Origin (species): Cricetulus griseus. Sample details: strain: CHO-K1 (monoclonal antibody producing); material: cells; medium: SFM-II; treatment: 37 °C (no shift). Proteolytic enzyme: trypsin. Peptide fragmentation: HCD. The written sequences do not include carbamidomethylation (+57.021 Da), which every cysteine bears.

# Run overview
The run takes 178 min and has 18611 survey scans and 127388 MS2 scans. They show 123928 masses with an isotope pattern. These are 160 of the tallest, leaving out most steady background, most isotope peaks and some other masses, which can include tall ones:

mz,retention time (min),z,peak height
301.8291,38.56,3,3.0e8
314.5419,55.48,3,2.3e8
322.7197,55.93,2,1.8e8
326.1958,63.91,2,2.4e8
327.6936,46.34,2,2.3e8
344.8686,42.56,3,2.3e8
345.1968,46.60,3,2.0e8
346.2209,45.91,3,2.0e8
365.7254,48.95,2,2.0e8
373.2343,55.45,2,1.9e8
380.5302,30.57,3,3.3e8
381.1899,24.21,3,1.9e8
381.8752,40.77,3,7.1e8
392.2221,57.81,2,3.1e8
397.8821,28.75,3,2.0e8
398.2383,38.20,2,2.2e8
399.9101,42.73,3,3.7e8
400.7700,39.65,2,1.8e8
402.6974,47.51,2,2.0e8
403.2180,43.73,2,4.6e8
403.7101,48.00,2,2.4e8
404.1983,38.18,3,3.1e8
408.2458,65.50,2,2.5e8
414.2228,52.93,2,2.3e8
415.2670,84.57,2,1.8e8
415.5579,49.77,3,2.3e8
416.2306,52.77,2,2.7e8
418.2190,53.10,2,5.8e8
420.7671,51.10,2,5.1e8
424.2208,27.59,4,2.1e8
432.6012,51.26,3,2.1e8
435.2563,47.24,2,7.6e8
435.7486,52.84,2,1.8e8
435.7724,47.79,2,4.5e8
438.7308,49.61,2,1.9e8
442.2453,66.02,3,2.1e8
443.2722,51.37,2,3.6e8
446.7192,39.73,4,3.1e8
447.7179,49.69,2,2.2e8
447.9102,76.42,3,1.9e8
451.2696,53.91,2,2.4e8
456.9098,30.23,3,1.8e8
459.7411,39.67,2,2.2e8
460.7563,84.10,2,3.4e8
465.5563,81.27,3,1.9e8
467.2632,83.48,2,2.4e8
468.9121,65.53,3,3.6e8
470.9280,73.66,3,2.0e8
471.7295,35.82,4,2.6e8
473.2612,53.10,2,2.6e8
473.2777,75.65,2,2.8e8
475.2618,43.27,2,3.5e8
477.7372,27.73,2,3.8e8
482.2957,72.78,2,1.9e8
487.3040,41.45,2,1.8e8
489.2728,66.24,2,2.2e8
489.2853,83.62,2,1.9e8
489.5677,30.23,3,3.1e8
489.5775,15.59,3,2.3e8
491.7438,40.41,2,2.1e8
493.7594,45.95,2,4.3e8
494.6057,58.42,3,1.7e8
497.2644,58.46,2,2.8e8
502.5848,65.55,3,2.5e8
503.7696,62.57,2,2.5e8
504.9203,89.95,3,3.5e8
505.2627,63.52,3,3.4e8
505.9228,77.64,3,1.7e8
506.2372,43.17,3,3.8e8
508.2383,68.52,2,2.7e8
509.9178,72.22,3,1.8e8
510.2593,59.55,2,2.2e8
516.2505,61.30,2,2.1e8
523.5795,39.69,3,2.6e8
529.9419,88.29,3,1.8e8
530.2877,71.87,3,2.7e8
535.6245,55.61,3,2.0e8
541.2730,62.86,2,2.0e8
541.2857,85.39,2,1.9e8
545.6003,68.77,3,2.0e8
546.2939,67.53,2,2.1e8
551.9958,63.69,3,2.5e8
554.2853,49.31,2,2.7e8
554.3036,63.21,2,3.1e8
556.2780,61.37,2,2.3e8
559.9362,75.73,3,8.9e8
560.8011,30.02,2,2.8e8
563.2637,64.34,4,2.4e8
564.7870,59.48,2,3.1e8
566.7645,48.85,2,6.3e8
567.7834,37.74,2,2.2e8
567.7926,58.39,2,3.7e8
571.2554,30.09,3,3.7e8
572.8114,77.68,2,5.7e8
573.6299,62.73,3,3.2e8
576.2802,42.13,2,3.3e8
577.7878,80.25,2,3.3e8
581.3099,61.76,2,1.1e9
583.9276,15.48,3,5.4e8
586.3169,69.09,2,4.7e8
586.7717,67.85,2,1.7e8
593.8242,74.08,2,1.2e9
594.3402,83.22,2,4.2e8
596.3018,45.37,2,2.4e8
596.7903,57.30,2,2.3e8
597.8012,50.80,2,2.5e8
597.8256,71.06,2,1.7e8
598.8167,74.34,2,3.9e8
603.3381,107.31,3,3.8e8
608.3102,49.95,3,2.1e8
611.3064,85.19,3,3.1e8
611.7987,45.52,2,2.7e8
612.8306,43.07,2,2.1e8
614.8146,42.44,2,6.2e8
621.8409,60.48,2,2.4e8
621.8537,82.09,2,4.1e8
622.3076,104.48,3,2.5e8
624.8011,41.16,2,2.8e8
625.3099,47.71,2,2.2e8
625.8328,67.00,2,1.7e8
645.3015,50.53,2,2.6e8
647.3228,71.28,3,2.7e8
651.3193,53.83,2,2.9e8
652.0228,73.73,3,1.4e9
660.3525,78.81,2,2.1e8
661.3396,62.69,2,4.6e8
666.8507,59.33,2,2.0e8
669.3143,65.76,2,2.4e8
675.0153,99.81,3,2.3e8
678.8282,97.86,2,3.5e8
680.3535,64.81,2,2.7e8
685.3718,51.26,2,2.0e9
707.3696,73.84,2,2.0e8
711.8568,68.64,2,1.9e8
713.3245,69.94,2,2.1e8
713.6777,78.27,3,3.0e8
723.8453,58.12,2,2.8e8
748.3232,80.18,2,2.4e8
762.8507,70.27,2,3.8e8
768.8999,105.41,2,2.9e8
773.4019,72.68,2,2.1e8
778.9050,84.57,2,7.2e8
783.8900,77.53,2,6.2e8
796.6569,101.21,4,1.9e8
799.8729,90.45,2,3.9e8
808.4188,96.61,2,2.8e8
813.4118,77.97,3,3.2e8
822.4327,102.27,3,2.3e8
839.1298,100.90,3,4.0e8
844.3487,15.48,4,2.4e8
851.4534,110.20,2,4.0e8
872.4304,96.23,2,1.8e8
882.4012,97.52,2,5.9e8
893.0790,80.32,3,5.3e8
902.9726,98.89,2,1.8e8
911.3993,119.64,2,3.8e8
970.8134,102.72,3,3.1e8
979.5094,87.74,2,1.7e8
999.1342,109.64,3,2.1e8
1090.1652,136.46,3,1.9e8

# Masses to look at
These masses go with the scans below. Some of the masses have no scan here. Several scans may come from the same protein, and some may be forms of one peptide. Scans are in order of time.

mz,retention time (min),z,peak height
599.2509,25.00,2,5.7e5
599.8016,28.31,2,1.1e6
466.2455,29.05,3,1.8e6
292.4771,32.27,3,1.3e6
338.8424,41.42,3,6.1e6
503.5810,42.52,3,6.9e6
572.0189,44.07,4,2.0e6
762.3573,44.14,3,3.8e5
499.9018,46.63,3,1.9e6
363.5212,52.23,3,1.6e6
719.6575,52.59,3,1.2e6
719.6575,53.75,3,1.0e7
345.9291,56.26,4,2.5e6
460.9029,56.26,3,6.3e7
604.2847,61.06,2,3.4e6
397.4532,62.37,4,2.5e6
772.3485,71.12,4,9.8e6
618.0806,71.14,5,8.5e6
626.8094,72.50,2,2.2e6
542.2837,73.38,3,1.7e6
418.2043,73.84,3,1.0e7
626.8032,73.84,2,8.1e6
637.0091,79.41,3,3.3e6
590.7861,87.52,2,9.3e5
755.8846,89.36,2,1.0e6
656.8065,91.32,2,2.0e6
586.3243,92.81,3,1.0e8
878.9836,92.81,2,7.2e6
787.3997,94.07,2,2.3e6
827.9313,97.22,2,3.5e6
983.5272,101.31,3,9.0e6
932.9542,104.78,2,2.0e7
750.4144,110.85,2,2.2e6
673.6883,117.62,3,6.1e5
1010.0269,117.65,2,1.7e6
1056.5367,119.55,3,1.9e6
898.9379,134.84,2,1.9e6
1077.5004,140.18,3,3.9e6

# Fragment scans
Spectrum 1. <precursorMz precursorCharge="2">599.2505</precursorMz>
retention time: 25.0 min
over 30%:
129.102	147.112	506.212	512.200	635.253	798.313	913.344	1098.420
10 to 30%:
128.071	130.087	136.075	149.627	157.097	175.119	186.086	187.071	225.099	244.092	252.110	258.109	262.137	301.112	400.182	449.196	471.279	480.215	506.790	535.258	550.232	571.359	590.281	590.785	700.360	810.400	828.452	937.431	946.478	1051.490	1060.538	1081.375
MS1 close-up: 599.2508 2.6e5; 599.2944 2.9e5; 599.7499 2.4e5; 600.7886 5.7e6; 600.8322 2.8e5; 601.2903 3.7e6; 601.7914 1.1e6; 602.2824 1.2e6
Leading candidate: VGQDYEGGGCR (confidence 99%)
Source protein: Procollagen-lysine,2-oxoglutarate 5-dioxygenase 1 (H671_2g5902, A0A061II70)
Peaks accounted for: a2 129.10; immonium Y 136.08; b2 157.10; y1 175.12; GQ internal 186.09; EG internal 187.07; QD internal 244.09; GQD internal 301.11; b4 400.18; y4 449.20; y5 506.21; y9-H2O++ 512.20; y6 635.25; y7 798.31; y8 913.34; y10 1098.42

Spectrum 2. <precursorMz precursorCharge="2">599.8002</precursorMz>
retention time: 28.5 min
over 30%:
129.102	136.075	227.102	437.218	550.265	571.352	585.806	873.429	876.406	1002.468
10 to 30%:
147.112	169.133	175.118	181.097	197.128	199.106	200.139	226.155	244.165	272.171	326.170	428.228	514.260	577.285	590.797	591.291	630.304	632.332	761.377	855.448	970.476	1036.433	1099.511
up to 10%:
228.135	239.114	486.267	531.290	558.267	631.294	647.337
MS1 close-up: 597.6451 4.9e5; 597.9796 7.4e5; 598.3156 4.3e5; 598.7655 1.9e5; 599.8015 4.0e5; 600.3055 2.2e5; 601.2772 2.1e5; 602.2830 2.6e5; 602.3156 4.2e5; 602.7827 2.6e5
Leading candidate: VPEPESQTSPK (confidence 99%)
Source protein: PAN2-PAN3 deadenylation complex catalytic subunit PAN2 (Pan2, A0A9J7H750)
Peaks accounted for: y1-H2O 129.10; y1 147.11; a2 169.13; b2 197.13; PE-CO internal 199.11; y2-H2O 226.16; PE internal 227.10; y2 244.17; b3 326.17; y8++ 437.22; y10++ 550.27; precursor-H2O++ 590.80; precursor-NH3++ 591.29; y6-NH3 630.30; y6 647.34; y8 873.43; y9 1002.47

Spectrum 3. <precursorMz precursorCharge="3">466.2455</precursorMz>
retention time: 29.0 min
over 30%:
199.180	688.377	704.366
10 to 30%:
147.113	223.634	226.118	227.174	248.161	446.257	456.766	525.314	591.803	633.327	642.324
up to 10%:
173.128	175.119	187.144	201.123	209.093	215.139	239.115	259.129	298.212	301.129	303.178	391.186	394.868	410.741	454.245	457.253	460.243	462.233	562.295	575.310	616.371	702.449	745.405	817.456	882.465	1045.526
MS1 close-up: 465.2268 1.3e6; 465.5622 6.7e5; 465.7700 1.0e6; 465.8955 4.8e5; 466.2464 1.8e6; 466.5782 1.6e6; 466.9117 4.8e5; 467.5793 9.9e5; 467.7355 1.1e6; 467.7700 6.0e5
Leading candidate: LTHYHEGLPTTK (confidence 99%)
Source protein: Procollagen-lysine,2-oxoglutarate 5-dioxygenase 1 (H671_2g5902, A0A061II70)
Peaks accounted for: y1 147.11; a2 187.14; b2 215.14; y4++ 223.63; y2 248.16; b6++ 391.19; y10+++ 394.87; y4 446.26; precursor-H2O+++ 460.24; y10++ 591.80; y6 616.37; y11-H2O++ 633.33; y11++ 642.32; y7 745.41; y8 882.47; y9 1045.53
Looks chimeric with: LIAAQTGTR, 2+, precursor 465.77. Ions: y1 175.12; b2 227.17; b3 298.21; y5 562.30; y7 704.37; y8 817.46

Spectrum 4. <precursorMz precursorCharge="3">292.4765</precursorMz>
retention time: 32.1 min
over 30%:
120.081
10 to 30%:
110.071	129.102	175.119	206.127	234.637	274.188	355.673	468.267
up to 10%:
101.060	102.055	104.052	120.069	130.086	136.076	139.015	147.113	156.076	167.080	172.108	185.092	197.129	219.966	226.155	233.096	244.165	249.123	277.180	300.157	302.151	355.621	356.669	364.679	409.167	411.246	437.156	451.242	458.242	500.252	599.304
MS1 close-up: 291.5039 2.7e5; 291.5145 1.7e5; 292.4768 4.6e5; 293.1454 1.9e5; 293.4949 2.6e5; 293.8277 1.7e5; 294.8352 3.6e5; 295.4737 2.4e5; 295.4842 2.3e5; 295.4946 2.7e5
Leading candidate: FEMGHVR (confidence 99%)
Source protein: Procollagen-lysine,2-oxoglutarate 5-dioxygenase 1 (H671_2g5902, A0A061II70)
Peaks accounted for: immonium E 102.06; immonium M 104.05; immonium H 110.07; immonium F 120.08; y1 175.12; y3++ 206.13; y4++ 234.64; a2 249.12; y2 274.19; y5++ 300.16; y6-H2O++ 355.67; y6++ 364.68; y3 411.25; y4-NH3 451.24; y4 468.27; y5 599.30

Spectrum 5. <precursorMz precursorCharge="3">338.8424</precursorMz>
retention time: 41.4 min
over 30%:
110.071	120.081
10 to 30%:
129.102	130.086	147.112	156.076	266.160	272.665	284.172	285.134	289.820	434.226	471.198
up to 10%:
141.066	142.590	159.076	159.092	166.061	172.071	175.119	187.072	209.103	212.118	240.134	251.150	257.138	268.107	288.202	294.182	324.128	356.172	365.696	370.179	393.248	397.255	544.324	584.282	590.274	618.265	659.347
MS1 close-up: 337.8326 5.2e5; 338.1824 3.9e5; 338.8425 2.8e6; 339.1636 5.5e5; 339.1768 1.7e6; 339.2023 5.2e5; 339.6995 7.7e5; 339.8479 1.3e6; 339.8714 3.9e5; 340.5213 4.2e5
Leading candidate: FHADFLHK (confidence 99%)
Source protein: Biphenyl hydrolase like (Bphl, G3IEG5)
Peaks accounted for: immonium H 110.07; immonium F 120.08; y1-H2O 129.10; y1-NH3 130.09; y2++ 142.59; y1 147.11; AD-CO internal 159.08; AD internal 187.07; HA internal 209.10; LH internal 251.15; a2 257.14; y2-H2O 266.16; y4++ 272.67; y2 284.17; b2 285.13; y7+++ 289.82; HAD internal 324.13; b3 356.17; y6++ 365.70; y3 397.26; y7++ 434.23; b4 471.20; y4 544.32; a5 590.27; b5 618.27; y5 659.35

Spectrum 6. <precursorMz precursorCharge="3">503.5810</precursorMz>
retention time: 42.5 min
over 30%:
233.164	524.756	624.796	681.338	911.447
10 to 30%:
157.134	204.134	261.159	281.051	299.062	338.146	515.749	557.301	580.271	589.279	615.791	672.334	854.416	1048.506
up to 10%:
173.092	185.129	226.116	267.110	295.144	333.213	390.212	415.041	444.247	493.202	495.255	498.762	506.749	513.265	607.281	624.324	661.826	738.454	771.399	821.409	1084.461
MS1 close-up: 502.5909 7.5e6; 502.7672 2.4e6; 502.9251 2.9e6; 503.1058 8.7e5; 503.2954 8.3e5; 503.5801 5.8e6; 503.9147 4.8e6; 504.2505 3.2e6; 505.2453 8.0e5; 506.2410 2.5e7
Leading candidate: FLAEHGTEYQSVK (confidence 99%)
Source protein: Procollagen-lysine,2-oxoglutarate 5-dioxygenase 1 (H671_2g5902, A0A061II70)
Peaks accounted for: LA-CO internal 157.13; LA internal 185.13; a2 233.16; b2 261.16; EH internal 267.11; y3 333.21; AEH internal 338.15; y4-NH3 444.25; y9-H2O++ 515.75; y9++ 524.76; y10-H2O++ 580.27; y10++ 589.28; y11-H2O++ 615.79; y11++ 624.80; y12-H2O++ 672.33; y12++ 681.34; y7 854.42; y8 911.45; y9 1048.51

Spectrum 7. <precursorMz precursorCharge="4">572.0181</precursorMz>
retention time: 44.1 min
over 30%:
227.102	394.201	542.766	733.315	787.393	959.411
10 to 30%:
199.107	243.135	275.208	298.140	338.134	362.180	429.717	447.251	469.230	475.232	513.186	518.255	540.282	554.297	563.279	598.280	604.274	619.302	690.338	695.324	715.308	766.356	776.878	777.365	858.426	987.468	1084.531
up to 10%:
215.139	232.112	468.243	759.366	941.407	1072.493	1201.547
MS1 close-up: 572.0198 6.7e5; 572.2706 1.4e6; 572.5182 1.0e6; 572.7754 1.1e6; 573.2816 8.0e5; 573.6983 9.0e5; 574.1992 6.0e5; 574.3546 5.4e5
Leading candidate: KSCVEEPELEPEAPAGDGDKK (confidence 99%)
Source protein: Heparin binding growth factor (Hdgf, A0A8C2LZG3)
Peaks accounted for: b2-NH3 199.11; EL-CO internal 215.14; EP internal 227.10; EL internal 243.14; y2 275.21; PEA internal 298.14; y11+++ 362.18; y8++ 394.20; y9++ 429.72; y4 447.25; EPEL internal 469.23; b4 475.23; y15+++ 518.26; y11++ 542.77; y12-H2O++ 598.28; b5 604.27; y6 619.30; y7 690.34; PELEPE internal 695.32; b6-H2O 715.31; b6 733.32; y15++ 776.88; y8 787.39; y9 858.43; b8-H2O 941.41; b8 959.41; y10 987.47; b9 1072.49; y11 1084.53; b10 1201.55

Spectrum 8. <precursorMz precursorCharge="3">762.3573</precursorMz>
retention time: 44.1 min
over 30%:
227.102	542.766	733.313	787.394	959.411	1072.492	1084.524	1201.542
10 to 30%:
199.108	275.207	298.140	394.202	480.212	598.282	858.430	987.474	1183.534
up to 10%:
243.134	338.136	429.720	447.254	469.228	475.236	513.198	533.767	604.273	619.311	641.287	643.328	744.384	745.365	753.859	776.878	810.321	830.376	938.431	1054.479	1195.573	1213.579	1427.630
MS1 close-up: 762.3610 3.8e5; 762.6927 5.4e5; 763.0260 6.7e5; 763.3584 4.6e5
Same neutral mass as scan 7, at another charge and at about the same time. The peaks in common include that scan's y8, y8++, y9, y9++, y10, y11, y11++ and y15++.
Leading candidate: KSCVEEPELEPEAPAGDGDKK (confidence 99%)
Source protein: Heparin binding growth factor (Hdgf, A0A8C2LZG3)
Peaks accounted for: b2-NH3 199.11; EP internal 227.10; EL internal 243.13; y2 275.21; PEA internal 298.14; y8++ 394.20; y9++ 429.72; y4 447.25; EPEL internal 469.23; b4 475.24; b8++ 480.21; y11-H2O++ 533.77; y11++ 542.77; y12-H2O++ 598.28; b5 604.27; y6 619.31; b11-NH3++ 641.29; b6 733.31; y15++ 776.88; y8 787.39; b7 830.38; y9 858.43; b8 959.41; y10 987.47; b9-H2O 1054.48; b9 1072.49; y11 1084.52; b10-H2O 1183.53; y12-H2O 1195.57; b10 1201.54; y12 1213.58; b12 1427.63

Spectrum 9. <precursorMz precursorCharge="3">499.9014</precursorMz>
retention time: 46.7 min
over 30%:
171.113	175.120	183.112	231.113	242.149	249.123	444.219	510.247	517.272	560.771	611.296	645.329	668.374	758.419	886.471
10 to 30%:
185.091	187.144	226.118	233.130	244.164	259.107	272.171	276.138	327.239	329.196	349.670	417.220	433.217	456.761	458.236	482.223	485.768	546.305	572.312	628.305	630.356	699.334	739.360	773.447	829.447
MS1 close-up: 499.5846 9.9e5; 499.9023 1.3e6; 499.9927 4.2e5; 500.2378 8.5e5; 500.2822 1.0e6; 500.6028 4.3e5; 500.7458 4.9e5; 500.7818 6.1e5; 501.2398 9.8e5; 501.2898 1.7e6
Leading candidate: EFTTGENFKGPDR (confidence 99%)
Source protein: Sulfhydryl oxidase (Qsox2, A0A8C2MNR9)
Peaks accounted for: y1 175.12; a2 249.12; b2-H2O 259.11; y7++ 417.22; y4 444.22; y9++ 510.25; y10++ 560.77; y5 572.31; y11++ 611.30
Looks chimeric with: IGALQGAVDR, 2+, precursor 500.28. Ions: b2 171.11; b3 242.15; y5 517.27; y6 645.33; y8 829.45; y9 886.47

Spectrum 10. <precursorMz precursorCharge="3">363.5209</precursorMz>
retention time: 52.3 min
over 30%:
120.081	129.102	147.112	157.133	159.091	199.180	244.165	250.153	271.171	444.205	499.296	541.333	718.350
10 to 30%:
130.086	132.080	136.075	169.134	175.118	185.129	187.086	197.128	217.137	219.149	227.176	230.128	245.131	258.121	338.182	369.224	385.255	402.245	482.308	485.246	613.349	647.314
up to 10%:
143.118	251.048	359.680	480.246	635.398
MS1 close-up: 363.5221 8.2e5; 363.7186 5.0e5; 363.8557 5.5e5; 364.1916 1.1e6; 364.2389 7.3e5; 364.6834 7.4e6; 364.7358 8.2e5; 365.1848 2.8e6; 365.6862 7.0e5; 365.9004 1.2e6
Leading candidate: LAWASHFEK (confidence 99%)
Source protein: Large subunit GTPase 1 homolog (Lsg1, G3GSI7)
Peaks accounted for: immonium F 120.08; y1-H2O 129.10; y1-NH3 130.09; y1 147.11; a2 157.13; immonium W 159.09; b2 185.13; y6++ 359.68; y7-NH3++ 444.21; y5 647.31; y6 718.35

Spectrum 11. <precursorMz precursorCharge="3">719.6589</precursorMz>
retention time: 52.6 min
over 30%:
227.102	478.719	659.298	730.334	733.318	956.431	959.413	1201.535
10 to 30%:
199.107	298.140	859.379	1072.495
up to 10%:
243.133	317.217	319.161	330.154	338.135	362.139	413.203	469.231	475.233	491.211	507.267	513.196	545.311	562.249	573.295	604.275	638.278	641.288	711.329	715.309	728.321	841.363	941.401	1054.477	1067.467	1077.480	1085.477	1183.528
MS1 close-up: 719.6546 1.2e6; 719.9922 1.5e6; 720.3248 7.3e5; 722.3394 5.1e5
Compared with scan 7, this peptide measures about 128.09 Da lighter. Shared peaks include that scan's b4, b5, b6, b8, b9 and b10. Moved by the same mass, divided by the ion's charge: that scan's y4 to 319.16 (y3 here), y6 to 491.21 (y5 here), y7 to 562.25 (y6 here), y8 to 659.30 (y7 here), y8++ to 330.15 (y7++ here).
Leading candidate: KSCVEEPELEPEAPAGDGDK (confidence 99%)
Source protein: Heparin binding growth factor (Hdgf, A0A8C2LZG3)
Peaks accounted for: b2-NH3 199.11; EP internal 227.10; EL internal 243.13; PEA internal 298.14; y3 319.16; y7++ 330.15; EPEL internal 469.23; b4 475.23; y10++ 478.72; y5 491.21; PAGDGD internal 513.20; y6 562.25; b5 604.28; y7-H2O 641.29; y7 659.30; b6-H2O 715.31; y8 730.33; b6 733.32; y9-H2O 841.36; y9 859.38; b8-H2O 941.40; y10 956.43; b8 959.41; b9-H2O 1054.48; y11-H2O 1067.47; b9 1072.50; y11 1085.48; b10-H2O 1183.53; b10 1201.54

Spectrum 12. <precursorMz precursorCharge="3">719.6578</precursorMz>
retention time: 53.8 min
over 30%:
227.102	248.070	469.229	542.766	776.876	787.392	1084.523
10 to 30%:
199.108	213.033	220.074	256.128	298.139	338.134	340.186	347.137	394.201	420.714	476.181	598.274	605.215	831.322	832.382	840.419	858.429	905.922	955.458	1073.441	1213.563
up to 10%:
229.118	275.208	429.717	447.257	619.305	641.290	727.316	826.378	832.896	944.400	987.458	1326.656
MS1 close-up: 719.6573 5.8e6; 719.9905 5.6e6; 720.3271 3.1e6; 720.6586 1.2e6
Relative to scan 7, this peptide measures about 128.09 Da lighter. Shared peaks include that scan's y8, y8++, y9, y9++, y10, y11, y11++ and y15++. Shifted by that mass: that scan's b4 to 347.14 (b3 here), b5 to 476.18 (b4 here), b6 to 605.22 (b5 here), b8 to 831.32 (b7 here), b9 to 944.40 (b8 here).
Leading candidate: SCVEEPELEPEAPAGDGDKK (confidence 99%)
Source protein: Heparin binding growth factor (Hdgf, A0A8C2LZG3)
Peaks accounted for: EP-CO internal 199.11; a2 220.07; EP internal 227.10; VE internal 229.12; b2 248.07; y2 275.21; PEA internal 298.14; PEL internal 340.19; b3 347.14; y8++ 394.20; y9-H2O++ 420.71; y9++ 429.72; y4 447.26; EPEL internal 469.23; b4 476.18; y11++ 542.77; y12-H2O++ 598.27; b5 605.22; y6 619.31; y15++ 776.88; y8 787.39; b7 831.32; y16-H2O++ 832.38; y16-NH3++ 832.90; y9-H2O 840.42; y9 858.43; y17++ 905.92; b8 944.40; y18++ 955.46; y10 987.46; b9 1073.44; y11 1084.52; y12 1213.56; y13 1326.66

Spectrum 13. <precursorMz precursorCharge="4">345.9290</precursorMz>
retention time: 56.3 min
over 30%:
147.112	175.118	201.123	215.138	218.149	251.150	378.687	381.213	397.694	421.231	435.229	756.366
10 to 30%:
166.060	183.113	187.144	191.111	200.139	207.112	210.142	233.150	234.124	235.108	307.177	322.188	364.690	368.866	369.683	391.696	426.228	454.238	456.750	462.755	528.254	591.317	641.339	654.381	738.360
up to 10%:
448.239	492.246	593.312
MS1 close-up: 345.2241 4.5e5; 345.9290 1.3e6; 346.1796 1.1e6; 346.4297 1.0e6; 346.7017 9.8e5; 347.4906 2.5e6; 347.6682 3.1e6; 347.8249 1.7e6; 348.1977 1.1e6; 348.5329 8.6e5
Leading candidate: LDHKFDLMYAK (confidence 98%)
Source protein: Tubulin alpha-1B chain (TUBA1B, P68361) (or a close relative)
Peaks accounted for: y1 147.11; y3++ 191.11; y2-H2O 200.14; a2 201.12; YA-CO internal 207.11; y2 218.15; YA internal 235.11; b6-H2O++ 369.68; b6++ 378.69; y3 381.21; b7-H2O++ 426.23; b7++ 435.23; DHKF internal 528.25; b5 641.34; b6-H2O 738.36; b6 756.37

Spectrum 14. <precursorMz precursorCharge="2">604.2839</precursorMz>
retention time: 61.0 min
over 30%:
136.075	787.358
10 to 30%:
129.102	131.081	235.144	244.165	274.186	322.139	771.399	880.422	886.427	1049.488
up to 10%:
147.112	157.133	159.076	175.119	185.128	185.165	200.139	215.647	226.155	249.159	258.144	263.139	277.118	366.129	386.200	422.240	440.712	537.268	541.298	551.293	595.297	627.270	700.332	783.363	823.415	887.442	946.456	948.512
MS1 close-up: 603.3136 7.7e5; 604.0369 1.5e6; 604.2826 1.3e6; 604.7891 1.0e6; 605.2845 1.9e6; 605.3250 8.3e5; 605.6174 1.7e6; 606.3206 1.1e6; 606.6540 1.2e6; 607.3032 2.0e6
Leading candidate: SAYVSYDFQK (confidence 99%)
Source protein: Transmembrane protein 106B (Tmem106b, G3GW36)
Peaks accounted for: y1-H2O 129.10; a2 131.08; immonium Y 136.08; y1 147.11; b2 159.08; YV-CO internal 235.14; y2-NH3 258.14; YV internal 263.14; b3 322.14; SYD internal 366.13; y3 422.24; y4 537.27; y5 700.33; y6 787.36; y7 886.43; y8 1049.49

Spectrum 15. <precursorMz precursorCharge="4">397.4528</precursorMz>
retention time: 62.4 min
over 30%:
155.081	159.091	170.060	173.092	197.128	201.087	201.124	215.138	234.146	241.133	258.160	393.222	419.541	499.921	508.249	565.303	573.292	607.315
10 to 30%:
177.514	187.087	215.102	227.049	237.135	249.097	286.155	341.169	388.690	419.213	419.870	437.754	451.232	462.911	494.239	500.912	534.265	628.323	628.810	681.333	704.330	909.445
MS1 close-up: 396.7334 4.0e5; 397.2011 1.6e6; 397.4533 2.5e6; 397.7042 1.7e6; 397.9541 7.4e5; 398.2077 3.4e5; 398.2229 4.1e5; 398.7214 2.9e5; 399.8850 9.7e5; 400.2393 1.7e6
Leading candidate: AELQHVDLFHYSK (confidence 99%)
Source protein: Procollagen-lysine,2-oxoglutarate 5-dioxygenase 1 (H671_2g5902, A0A061II70)
Peaks accounted for: a2 173.09; b2 201.09; y2 234.15; y5++ 341.17; y11+++ 462.91; ELQH internal 508.25; y4 534.27; y9++ 573.29; y10-H2O++ 628.32; y10-NH3++ 628.81; y5 681.33; y7 909.45

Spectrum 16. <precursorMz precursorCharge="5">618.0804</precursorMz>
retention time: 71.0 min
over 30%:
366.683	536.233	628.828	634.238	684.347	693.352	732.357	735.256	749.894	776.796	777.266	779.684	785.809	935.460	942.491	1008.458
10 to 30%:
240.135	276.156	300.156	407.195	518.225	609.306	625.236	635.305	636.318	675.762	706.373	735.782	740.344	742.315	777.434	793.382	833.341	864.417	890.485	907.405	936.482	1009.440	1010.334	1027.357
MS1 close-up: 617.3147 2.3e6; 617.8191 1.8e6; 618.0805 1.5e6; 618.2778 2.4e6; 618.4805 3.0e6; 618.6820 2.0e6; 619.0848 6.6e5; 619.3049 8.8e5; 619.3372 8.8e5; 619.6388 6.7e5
Leading candidate: ESGDHEEEDKEMATLEGEKPLPVEMEK (confidence 90%)
Source protein: Heparin binding growth factor (Hdgf, A0A8C2LZG3)
Peaks accounted for: y2 276.16; LEG internal 300.16; y6++ 366.68; y3 407.20; y4-H2O 518.23; y4 536.23; y11++ 628.83; b11-H2O++ 634.24; y5 635.31; y12-H2O++ 684.35; y12++ 693.35; y6 732.36; y13++ 749.89; b14-H2O++ 785.81; y8 942.49; b9-H2O 1010.33

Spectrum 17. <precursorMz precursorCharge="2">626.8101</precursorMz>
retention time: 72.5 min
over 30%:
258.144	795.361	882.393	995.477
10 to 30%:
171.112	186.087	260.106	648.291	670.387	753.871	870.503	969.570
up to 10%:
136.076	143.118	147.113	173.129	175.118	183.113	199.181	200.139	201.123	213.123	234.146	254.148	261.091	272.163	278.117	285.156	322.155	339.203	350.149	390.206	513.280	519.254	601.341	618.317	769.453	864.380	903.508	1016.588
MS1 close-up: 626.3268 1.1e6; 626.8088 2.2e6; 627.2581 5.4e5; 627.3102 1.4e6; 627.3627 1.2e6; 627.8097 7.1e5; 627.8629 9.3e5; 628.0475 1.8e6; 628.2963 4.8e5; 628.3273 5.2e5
Leading candidate: SGLLSFEESQR (confidence 99%)
Source protein: Large subunit GTPase 1 homolog (Lsg1, G3GSI7)
Peaks accounted for: GL-CO internal 143.12; GL internal 171.11; LS-CO internal 173.13; y1 175.12; LS-H2O internal 183.11; LS internal 201.12; b3 258.14; y3 390.21; y4 519.25; y5 648.29; y6 795.36; y7-H2O 864.38; y7 882.39; y8 995.48
Looks chimeric with: ANVVTVPTSLPR, 2+, precursor 627.36. Ions: b2 186.09; b3 285.16; y6 670.39; y7 769.45; y8 870.50; y9 969.57

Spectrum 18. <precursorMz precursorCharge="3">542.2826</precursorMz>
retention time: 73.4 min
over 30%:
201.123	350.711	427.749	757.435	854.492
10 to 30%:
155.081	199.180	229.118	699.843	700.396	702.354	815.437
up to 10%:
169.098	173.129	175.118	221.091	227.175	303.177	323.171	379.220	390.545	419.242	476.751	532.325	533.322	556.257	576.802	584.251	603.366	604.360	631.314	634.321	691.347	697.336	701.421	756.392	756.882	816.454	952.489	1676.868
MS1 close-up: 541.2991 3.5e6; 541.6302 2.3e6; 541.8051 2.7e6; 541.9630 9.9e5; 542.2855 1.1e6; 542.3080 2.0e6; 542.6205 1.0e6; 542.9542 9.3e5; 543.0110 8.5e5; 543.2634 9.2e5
Leading candidate: LIMDSLHIAAQEQR (confidence 90%)
Source protein: Procollagen-lysine,2-oxoglutarate 5-dioxygenase 1 (H671_2g5902, A0A061II70)
Peaks accounted for: y1 175.12; a2 199.18; b2 227.18; y2 303.18; y8++ 476.75; y10++ 576.80; y5 631.31; y11++ 634.32; y12++ 699.84; y6 702.35; y13++ 756.39; y7 815.44; y8 952.49

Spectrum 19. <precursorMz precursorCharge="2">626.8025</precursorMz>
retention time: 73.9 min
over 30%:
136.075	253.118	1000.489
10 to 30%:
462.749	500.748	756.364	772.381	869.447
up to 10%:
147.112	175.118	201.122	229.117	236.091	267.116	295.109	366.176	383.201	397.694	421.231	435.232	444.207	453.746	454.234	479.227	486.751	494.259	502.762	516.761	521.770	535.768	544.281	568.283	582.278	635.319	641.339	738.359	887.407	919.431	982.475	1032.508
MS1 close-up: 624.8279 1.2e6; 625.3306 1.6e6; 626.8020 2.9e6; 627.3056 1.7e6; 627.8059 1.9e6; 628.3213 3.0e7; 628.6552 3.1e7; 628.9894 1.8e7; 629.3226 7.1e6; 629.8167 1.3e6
Against scan 13, the neutral mass is about 128.10 Da lighter. Shared peaks include that scan's b5, b6 and b7++. Shifted by that mass: that scan's y3 to 253.12 (y2 here).
Leading candidate: LDHKFDLMYA (confidence 99%)
Source protein: Tubulin alpha-1B chain (TUBA1B, P68361) (or a close relative)
Peaks accounted for: immonium Y 136.08; a2 201.12; b2 229.12; y2 253.12; MY-CO internal 267.12; MY internal 295.11; b3 366.18; b7++ 435.23; y4-H2O 479.23; b8++ 500.75; b9++ 582.28; b5 641.34; b6-H2O 738.36; b6 756.36; b7 869.45; b8-H2O 982.48; b8 1000.49

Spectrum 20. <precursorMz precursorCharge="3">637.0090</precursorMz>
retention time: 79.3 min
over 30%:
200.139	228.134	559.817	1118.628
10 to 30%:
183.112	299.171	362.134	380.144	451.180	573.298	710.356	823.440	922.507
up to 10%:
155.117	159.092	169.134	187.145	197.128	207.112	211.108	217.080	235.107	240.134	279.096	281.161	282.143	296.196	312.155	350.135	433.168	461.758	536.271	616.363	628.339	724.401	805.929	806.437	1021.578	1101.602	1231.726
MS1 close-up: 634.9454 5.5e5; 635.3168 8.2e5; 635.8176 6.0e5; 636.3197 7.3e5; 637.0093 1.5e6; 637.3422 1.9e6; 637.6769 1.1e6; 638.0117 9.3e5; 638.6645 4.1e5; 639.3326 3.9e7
Leading candidate: NLAYDTLPVVIHGNGPTK (confidence 99%)
Source protein: Procollagen-lysine,2-oxoglutarate 5-dioxygenase 1 (H671_2g5902, A0A061II70)
Peaks accounted for: PV-CO internal 169.13; PV internal 197.13; a2 200.14; AY-CO internal 207.11; b2-NH3 211.11; DT internal 217.08; b2 228.13; AY internal 235.11; YD internal 279.10; b3-H2O 281.16; b3-NH3 282.14; PVV internal 296.20; b3 299.17; AYD internal 350.14; YDT-H2O internal 362.13; YDT internal 380.14; AYDT internal 451.18; y9++ 461.76; y11++ 559.82; y6 573.30; y12++ 616.36; y7 710.36; y14++ 724.40; y15++ 805.93; y15++ M+1 806.44; y8 823.44; y9 922.51; y10 1021.58; y11-NH3 1101.60; y11 1118.63

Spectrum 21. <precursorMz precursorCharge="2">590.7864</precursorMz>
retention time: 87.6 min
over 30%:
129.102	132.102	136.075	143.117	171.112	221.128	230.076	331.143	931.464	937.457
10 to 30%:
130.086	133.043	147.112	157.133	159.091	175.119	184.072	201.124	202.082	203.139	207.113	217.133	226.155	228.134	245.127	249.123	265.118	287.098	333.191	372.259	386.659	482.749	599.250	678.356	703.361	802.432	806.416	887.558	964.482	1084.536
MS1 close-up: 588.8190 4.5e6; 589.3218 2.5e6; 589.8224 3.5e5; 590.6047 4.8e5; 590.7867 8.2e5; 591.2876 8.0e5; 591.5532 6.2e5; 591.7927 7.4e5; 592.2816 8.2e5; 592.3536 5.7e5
Leading candidate: AVCMLSNTTAI (confidence 60%)
Source protein: Tubulin alpha-1B chain (TUBA1B, P68361) (or a close relative), if the peptide is right
Peaks accounted for: y1 132.10; immonium C(cam) 133.04; a2 143.12; b2 171.11; y2 203.14; b3 331.14

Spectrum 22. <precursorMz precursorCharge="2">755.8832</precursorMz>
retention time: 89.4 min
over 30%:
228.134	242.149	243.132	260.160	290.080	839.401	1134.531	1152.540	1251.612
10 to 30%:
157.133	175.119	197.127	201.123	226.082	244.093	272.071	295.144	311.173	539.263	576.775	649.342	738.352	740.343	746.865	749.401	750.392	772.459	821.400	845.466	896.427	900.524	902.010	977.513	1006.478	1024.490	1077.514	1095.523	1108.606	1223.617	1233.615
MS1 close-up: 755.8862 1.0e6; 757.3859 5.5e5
Leading candidate: ECISIHVGQAGVQI (confidence 99%)
Source protein: Tubulin alpha-1B chain (TUBA1B, P68361) (or a close relative)
Peaks accounted for: IS internal 201.12; VQ internal 228.13; y2-H2O 242.15; y2-NH3 243.13; y2 260.16; b2-H2O 272.07; b2 290.08; b10-H2O++ 539.26; b11++ 576.78; b6 740.34; b7-H2O 821.40; b7 839.40; b8 896.43; b9-H2O 1006.48; b9 1024.49; b10-H2O 1077.51; b10 1095.52; y11 1108.61; b11-H2O 1134.53; b11 1152.54; a12 1223.62; b12-H2O 1233.62; b12 1251.61

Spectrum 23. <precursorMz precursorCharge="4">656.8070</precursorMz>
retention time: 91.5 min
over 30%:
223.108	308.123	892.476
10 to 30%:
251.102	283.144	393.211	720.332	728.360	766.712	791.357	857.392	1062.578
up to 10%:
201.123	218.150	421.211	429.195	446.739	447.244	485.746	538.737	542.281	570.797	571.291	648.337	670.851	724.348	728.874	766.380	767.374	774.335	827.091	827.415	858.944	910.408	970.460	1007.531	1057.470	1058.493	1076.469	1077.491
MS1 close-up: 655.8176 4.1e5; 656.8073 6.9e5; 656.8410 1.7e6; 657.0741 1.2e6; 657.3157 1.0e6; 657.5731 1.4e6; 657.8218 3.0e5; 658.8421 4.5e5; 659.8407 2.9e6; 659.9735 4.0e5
Leading candidate: none found

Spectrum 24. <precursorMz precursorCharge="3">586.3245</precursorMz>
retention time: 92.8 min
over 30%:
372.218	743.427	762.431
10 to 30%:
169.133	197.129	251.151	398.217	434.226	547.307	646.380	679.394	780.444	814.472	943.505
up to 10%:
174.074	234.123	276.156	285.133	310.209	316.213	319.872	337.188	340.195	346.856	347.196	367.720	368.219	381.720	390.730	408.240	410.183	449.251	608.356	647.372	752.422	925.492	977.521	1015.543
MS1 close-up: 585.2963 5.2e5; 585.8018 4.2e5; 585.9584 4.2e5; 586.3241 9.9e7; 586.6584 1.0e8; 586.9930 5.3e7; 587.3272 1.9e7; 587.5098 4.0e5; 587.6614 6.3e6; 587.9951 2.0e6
Leading candidate: IHFPLATYAPVISAEK (confidence 99%)
Source protein: Tubulin alpha-1B chain (TUBA1B, P68361) (or a close relative)
Peaks accounted for: PV-CO internal 169.13; PV internal 197.13; b2 251.15; y2 276.16; HF internal 285.13; b6++ 340.20; y3 347.20; y7++ 372.22; b7-H2O++ 381.72; b7++ 390.73; b3 398.22; y4 434.23; y5 547.31; b5 608.36; y6 646.38; b6 679.39; y7 743.43; b7-H2O 762.43; b7 780.44; y8 814.47; b8-H2O 925.49; b8 943.51; y9 977.52

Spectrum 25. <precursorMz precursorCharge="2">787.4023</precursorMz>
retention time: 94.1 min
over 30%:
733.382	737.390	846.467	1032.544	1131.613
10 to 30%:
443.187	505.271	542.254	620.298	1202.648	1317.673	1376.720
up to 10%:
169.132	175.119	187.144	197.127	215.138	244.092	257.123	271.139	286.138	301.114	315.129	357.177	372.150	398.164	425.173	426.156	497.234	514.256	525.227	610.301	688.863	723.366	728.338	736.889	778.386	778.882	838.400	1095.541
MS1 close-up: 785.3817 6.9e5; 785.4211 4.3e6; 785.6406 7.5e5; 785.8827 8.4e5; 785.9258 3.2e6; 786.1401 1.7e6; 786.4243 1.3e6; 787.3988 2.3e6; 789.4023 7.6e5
Leading candidate: AGQDAVWLLDSGSVR (confidence 99%)
Source protein: Sulfhydryl oxidase (Qsox2, A0A8C2MNR9)
Peaks accounted for: y1 175.12; QD internal 244.09; b3 257.12; DAV internal 286.14; GQD internal 301.11; QDA internal 315.13; b4 372.15; b5-H2O 425.17; b5-NH3 426.16; b5 443.19; y5 505.27; b6-NH3 525.23; b6 542.25; y6 620.30; y13++ 723.37; b7 728.34; y7 733.38; precursor-NH3++ 778.88; y8 846.47; y9 1032.54; y10 1131.61; y11 1202.65; y12 1317.67

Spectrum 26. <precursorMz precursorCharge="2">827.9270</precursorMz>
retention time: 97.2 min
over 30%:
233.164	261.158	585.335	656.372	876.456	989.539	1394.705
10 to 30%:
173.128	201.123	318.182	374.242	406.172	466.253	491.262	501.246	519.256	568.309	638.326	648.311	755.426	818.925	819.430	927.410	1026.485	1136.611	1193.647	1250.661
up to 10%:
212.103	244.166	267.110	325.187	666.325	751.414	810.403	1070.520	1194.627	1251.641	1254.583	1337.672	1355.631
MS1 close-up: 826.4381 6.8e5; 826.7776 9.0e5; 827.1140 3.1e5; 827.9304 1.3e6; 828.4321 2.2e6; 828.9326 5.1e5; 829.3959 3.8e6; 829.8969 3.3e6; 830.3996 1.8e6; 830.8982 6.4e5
Leading candidate: FLGSGGFIGYAPNLNK (confidence 99%)
Source protein: a variant or close relative of Procollagen-lysine,2-oxoglutarate 5-dioxygenase 1 (H671_2g5902, A0A061II70)
Peaks accounted for: PN internal 212.10; a2 233.16; b2 261.16; b3 318.18; PNL internal 325.19; y3 374.24; a6 491.26; b6-H2O 501.25; b6 519.26; y5-NH3 568.31; y5 585.34; a7 638.33; b7-H2O 648.31; y6 656.37; b7 666.33; precursor-H2O++ 818.93; y7 819.43; y8 876.46; y9 989.54; b11 1070.52; y10 1136.61; y11 1193.65; y12 1250.66; y13 1337.67; b14 1394.71

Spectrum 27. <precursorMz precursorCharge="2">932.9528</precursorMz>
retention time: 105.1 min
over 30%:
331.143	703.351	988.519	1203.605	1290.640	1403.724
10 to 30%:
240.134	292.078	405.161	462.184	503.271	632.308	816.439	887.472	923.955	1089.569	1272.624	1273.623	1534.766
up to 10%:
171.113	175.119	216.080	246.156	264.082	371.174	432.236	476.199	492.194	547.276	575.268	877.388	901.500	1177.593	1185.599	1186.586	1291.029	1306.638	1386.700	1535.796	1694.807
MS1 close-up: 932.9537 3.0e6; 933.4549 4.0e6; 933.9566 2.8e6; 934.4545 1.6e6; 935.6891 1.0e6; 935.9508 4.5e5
Leading candidate: AVCMLSNTTAIAEAWAR (confidence 99%)
Source protein: Tubulin alpha-1B chain (TUBA1B, P68361) (or a close relative)
Peaks accounted for: b2 171.11; y1 175.12; y2 246.16; CM-CO internal 264.08; CM internal 292.08; b3 331.14; CML internal 405.16; y3 432.24; b4 462.18; CMLS internal 492.19; y4 503.27; a5 547.28; b5 575.27; y5 632.31; y6 703.35; y7 816.44; b8 877.39; y8 887.47; precursor-H2O++ 923.96; y9 988.52; y10 1089.57; y11-H2O 1185.60; y11-NH3 1186.59; y11 1203.61; y12-H2O 1272.62; y12-NH3 1273.62; y12 1290.64; y13-NH3 1386.70; y13 1403.72; y14 1534.77; y15 1694.81

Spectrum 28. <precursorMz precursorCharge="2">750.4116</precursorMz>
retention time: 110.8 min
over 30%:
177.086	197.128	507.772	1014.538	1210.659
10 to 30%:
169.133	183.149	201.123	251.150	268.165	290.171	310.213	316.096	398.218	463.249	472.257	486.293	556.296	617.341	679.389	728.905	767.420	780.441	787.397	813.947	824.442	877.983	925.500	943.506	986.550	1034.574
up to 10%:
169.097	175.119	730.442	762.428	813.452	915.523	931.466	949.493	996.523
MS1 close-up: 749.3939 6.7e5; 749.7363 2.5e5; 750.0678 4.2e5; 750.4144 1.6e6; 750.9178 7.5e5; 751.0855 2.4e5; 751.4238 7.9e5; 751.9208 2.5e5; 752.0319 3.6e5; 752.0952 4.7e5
Compared with scan 24, the neutral mass is about 257.14 Da lighter. Shared peaks include scan 24's b2, b3, b6, b7 and b8. Moved by the same mass: scan 24's y4 to 177.09 (y2 here), y5 to 290.17 (y3 here), y7 to 486.29 (y5 here).
Leading candidate: IHFPLATYAPVISA (confidence 99%)
Source protein: Tubulin alpha-1B chain (TUBA1B, P68361) (or a close relative)
Peaks accounted for: AP internal 169.10; PV-CO internal 169.13; y2 177.09; PV internal 197.13; IS internal 201.12; b2 251.15; APV internal 268.17; y3 290.17; PVI internal 310.21; b3 398.22; b8-H2O++ 463.25; b8++ 472.26; y5 486.29; b9++ 507.77; b10++ 556.30; b6 679.39; b7-H2O 762.43; b7 780.44; b8-H2O 925.50; b8 943.51; a9 986.55; b9-H2O 996.52; b9 1014.54; b11 1210.66

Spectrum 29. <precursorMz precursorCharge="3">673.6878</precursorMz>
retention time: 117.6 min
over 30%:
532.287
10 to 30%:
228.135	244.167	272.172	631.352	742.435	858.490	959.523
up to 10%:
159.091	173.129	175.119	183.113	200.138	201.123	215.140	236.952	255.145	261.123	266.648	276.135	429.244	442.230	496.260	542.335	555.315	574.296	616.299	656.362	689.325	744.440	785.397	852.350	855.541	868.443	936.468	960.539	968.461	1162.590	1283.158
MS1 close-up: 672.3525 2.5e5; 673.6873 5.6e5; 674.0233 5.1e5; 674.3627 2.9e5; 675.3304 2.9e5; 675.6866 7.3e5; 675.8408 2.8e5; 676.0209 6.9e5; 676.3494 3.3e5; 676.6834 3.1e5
Leading candidate: LNVDLTEFQTNLVPYPR (confidence 99%)
Source protein: Tubulin alpha-1B chain (TUBA1B, P68361) (or a close relative)
Peaks accounted for: y1 175.12; a2 200.14; LT internal 215.14; b2 228.14; y2-NH3 255.15; PY internal 261.12; y4++ 266.65; y2 272.17; FQ internal 276.14; b4 442.23; y4 532.29; b5 555.32; y5 631.35; b6 656.36; y6 744.44; b7 785.40; y7 858.49; y8 959.52

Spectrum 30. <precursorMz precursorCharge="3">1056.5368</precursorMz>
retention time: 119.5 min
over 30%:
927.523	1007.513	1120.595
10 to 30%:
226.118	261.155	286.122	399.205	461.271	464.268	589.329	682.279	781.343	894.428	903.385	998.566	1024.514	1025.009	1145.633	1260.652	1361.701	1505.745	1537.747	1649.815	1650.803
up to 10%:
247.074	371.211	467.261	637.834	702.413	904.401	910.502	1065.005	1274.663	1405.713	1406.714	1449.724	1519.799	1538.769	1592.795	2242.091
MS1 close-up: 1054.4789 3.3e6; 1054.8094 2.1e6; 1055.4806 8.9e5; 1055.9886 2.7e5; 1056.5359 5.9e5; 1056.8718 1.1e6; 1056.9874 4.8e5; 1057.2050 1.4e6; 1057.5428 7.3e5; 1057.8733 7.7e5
Leading candidate: TGEGEHAVLLLPGMLGSGSTDFAPQLQSLNK (confidence 99%)
Source protein: Biphenyl hydrolase like (Bphl, G3IEG5)
Peaks accounted for: PQ internal 226.12; y2 261.16; PGM internal 286.12; LPGM internal 399.21; y4 461.27; y8++ 464.27; PQLQ internal 467.26; y5 589.33; b13++ 637.83; b7 682.28; y6 702.41; b8 781.34; b9 894.43; y8-NH3 910.50; y8 927.52; y9 998.57; b10 1007.51; y20++ 1024.51; y20++ M+1 1025.01; b11 1120.60; y10 1145.63; y11 1260.65; b13 1274.66; y12 1361.70; b14 1405.71; b14 M+1 1406.71; y14 1505.75; y15 1592.80; y16 1649.82

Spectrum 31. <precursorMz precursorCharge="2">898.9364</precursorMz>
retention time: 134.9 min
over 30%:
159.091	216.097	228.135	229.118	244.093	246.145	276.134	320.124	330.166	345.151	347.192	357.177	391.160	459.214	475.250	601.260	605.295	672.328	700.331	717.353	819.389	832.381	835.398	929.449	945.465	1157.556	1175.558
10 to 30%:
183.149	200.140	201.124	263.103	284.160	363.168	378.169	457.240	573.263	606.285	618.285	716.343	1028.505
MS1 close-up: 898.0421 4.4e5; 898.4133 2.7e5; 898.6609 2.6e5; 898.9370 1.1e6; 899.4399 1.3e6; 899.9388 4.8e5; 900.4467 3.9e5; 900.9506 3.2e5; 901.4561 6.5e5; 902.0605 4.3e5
Leading candidate: FDGALNVDLTEFQTNL (confidence 99%)
Source protein: Tubulin alpha-1B chain (TUBA1B, P68361) (or a close relative)
Peaks accounted for: TN internal 216.10; y2-H2O 228.14; y2-NH3 229.12; DGA internal 244.09; y2 246.15; b2 263.10; FQ internal 276.13; b3 320.12; y3-NH3 330.17; y3 347.19; DGAL internal 357.18; b4 391.16; y4-H2O 457.24; y4 475.25; b6-NH3 601.26; y5-NH3 605.30; b6 618.29; b7-NH3 700.33; b7 717.35; b8 832.38; b9 945.47; b10-H2O 1028.51; b11 1175.56

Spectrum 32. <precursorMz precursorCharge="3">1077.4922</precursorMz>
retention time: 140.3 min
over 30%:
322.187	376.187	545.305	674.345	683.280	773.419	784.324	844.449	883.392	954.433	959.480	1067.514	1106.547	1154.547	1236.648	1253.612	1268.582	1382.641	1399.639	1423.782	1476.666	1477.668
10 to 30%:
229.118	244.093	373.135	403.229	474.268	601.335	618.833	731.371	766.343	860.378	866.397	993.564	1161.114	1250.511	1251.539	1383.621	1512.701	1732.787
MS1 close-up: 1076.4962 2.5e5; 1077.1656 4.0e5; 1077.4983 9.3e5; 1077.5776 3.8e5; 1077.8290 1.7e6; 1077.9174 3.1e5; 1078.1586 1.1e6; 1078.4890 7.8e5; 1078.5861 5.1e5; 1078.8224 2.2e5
Leading candidate: FGGPDYEEGPNSLINEEEFFDAVEAALDR (confidence 90%)
Source protein: Ceramide transfer protein (CERT1, Q6VVX2)
Peaks accounted for: NEE internal 373.14; y3 403.23; y4 474.27; y5 545.31; y6 674.35; y7 773.42; y8 844.45; y9 959.48; y10 1106.55; b12 1250.51; y11 1253.61; y12 1382.64; b14 1476.67; b14 M+1 1477.67
Looks chimeric with: KMDLIDLEDETIDAEVMNSLAVTMDDFR, 3+, precursor 1077.16. Ions: y2 322.19; b5 601.34; y5 683.28; y6 784.32; y7 883.39; y8 954.43; y9 1067.51; y10 1154.55; y12 1399.64

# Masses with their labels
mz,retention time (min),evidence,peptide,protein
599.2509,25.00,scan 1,VGQDYEGGGCR,"Procollagen-lysine,2-oxoglutarate 5-dioxygenase 1 (A0A061II70)"
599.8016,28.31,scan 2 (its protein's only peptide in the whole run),VPEPESQTSPK,Pan2 (rests on one peptide)
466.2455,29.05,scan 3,LTHYHEGLPTTK,"Procollagen-lysine,2-oxoglutarate 5-dioxygenase 1 (A0A061II70)"
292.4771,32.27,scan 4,FEMGHVR,"Procollagen-lysine,2-oxoglutarate 5-dioxygenase 1 (A0A061II70)"
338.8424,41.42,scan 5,FHADFLHK,Bphl
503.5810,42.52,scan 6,FLAEHGTEYQSVK,"Procollagen-lysine,2-oxoglutarate 5-dioxygenase 1 (A0A061II70)"
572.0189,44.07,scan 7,KSCVEEPELEPEAPAGDGDKK,Hdgf
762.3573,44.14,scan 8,KSCVEEPELEPEAPAGDGDKK,Hdgf
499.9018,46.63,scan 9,EFTTGENFKGPDR,Qsox2
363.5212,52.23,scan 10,LAWASHFEK,Lsg1
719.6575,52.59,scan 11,KSCVEEPELEPEAPAGDGDK,Hdgf
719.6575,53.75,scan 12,SCVEEPELEPEAPAGDGDKK,Hdgf
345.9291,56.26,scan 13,LDHKFDLMYAK,TUBA1B (or a close relative)
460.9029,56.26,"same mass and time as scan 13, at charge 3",LDHKFDLMYAK,TUBA1B (or a close relative)
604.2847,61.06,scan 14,SAYVSYDFQK,Tmem106b
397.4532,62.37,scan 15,AELQHVDLFHYSK,"Procollagen-lysine,2-oxoglutarate 5-dioxygenase 1 (A0A061II70)"
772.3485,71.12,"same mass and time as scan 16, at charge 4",ESGDHEEEDKEMATLEGEKPLPVEMEK,Hdgf
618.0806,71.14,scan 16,ESGDHEEEDKEMATLEGEKPLPVEMEK,Hdgf
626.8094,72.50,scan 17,SGLLSFEESQR,Lsg1
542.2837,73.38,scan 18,LIMDSLHIAAQEQR,"Procollagen-lysine,2-oxoglutarate 5-dioxygenase 1 (A0A061II70)"
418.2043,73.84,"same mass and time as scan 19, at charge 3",LDHKFDLMYA,TUBA1B (or a close relative)
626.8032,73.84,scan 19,LDHKFDLMYA,TUBA1B (or a close relative)
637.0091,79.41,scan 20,NLAYDTLPVVIHGNGPTK,"Procollagen-lysine,2-oxoglutarate 5-dioxygenase 1 (A0A061II70)"
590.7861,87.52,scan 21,AVCMLSNTTAI (uncertain),"TUBA1B (or a close relative), if the peptide is right"
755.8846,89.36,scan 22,ECISIHVGQAGVQI,TUBA1B (or a close relative)
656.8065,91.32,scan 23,no label,-
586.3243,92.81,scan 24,IHFPLATYAPVISAEK,TUBA1B (or a close relative)
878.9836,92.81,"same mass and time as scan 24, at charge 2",IHFPLATYAPVISAEK,TUBA1B (or a close relative)
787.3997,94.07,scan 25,AGQDAVWLLDSGSVR,Qsox2
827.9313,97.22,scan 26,FLGSGGFIGYAPNLNK,"a variant or close relative of Procollagen-lysine,2-oxoglutarate 5-dioxygenase 1 (A0A061II70)"
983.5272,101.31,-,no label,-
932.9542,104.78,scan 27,AVCMLSNTTAIAEAWAR,TUBA1B (or a close relative)
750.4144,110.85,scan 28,IHFPLATYAPVISA,TUBA1B (or a close relative)
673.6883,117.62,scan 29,LNVDLTEFQTNLVPYPR,TUBA1B (or a close relative)
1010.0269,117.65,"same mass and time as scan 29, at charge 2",LNVDLTEFQTNLVPYPR,TUBA1B (or a close relative)
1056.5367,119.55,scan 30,TGEGEHAVLLLPGMLGSGSTDFAPQLQSLNK,Bphl
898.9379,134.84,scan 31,FDGALNVDLTEFQTNL,TUBA1B (or a close relative)
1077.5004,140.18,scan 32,FGGPDYEEGPNSLINEEEFFDAVEAALDR,CERT1

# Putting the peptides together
- Scans 1, 3, 4, 6, 15, 18, 20 and 26: 8 peptides of Procollagen-lysine,2-oxoglutarate 5-dioxygenase 1 (H671_2g5902, A0A061II70) or of its close relatives.
- Scans 5 and 30: 2 peptides of Biphenyl hydrolase like (Bphl, G3IEG5). These scans cover residues 56-86 and 250-257 of its 291 residues.
- Scans 7, 8, 11, 12 and 16: 4 peptides of Heparin binding growth factor (Hdgf, A0A8C2LZG3). These scans cover residues 106-126 and 171-197 of its 237 residues.
- Scans 9 and 25: 2 peptides of Sulfhydryl oxidase (Qsox2, A0A8C2MNR9). These scans cover residues 49-63 and 142-154 of its 689 residues.
- Scans 10 and 17: 2 peptides of Large subunit GTPase 1 homolog (Lsg1, G3GSI7). These scans cover residues 89-99 and 223-231 of its 648 residues.
- Scans 13, 19, 22, 24, 27, 28, 29 and 31: 8 peptides of Tubulin alpha-1B chain (TUBA1B, P68361). These scans cover residues 3-16, 244-280 and 374-401 of its 451 residues. Each could also come from a close relative. Scan 21 may belong here too.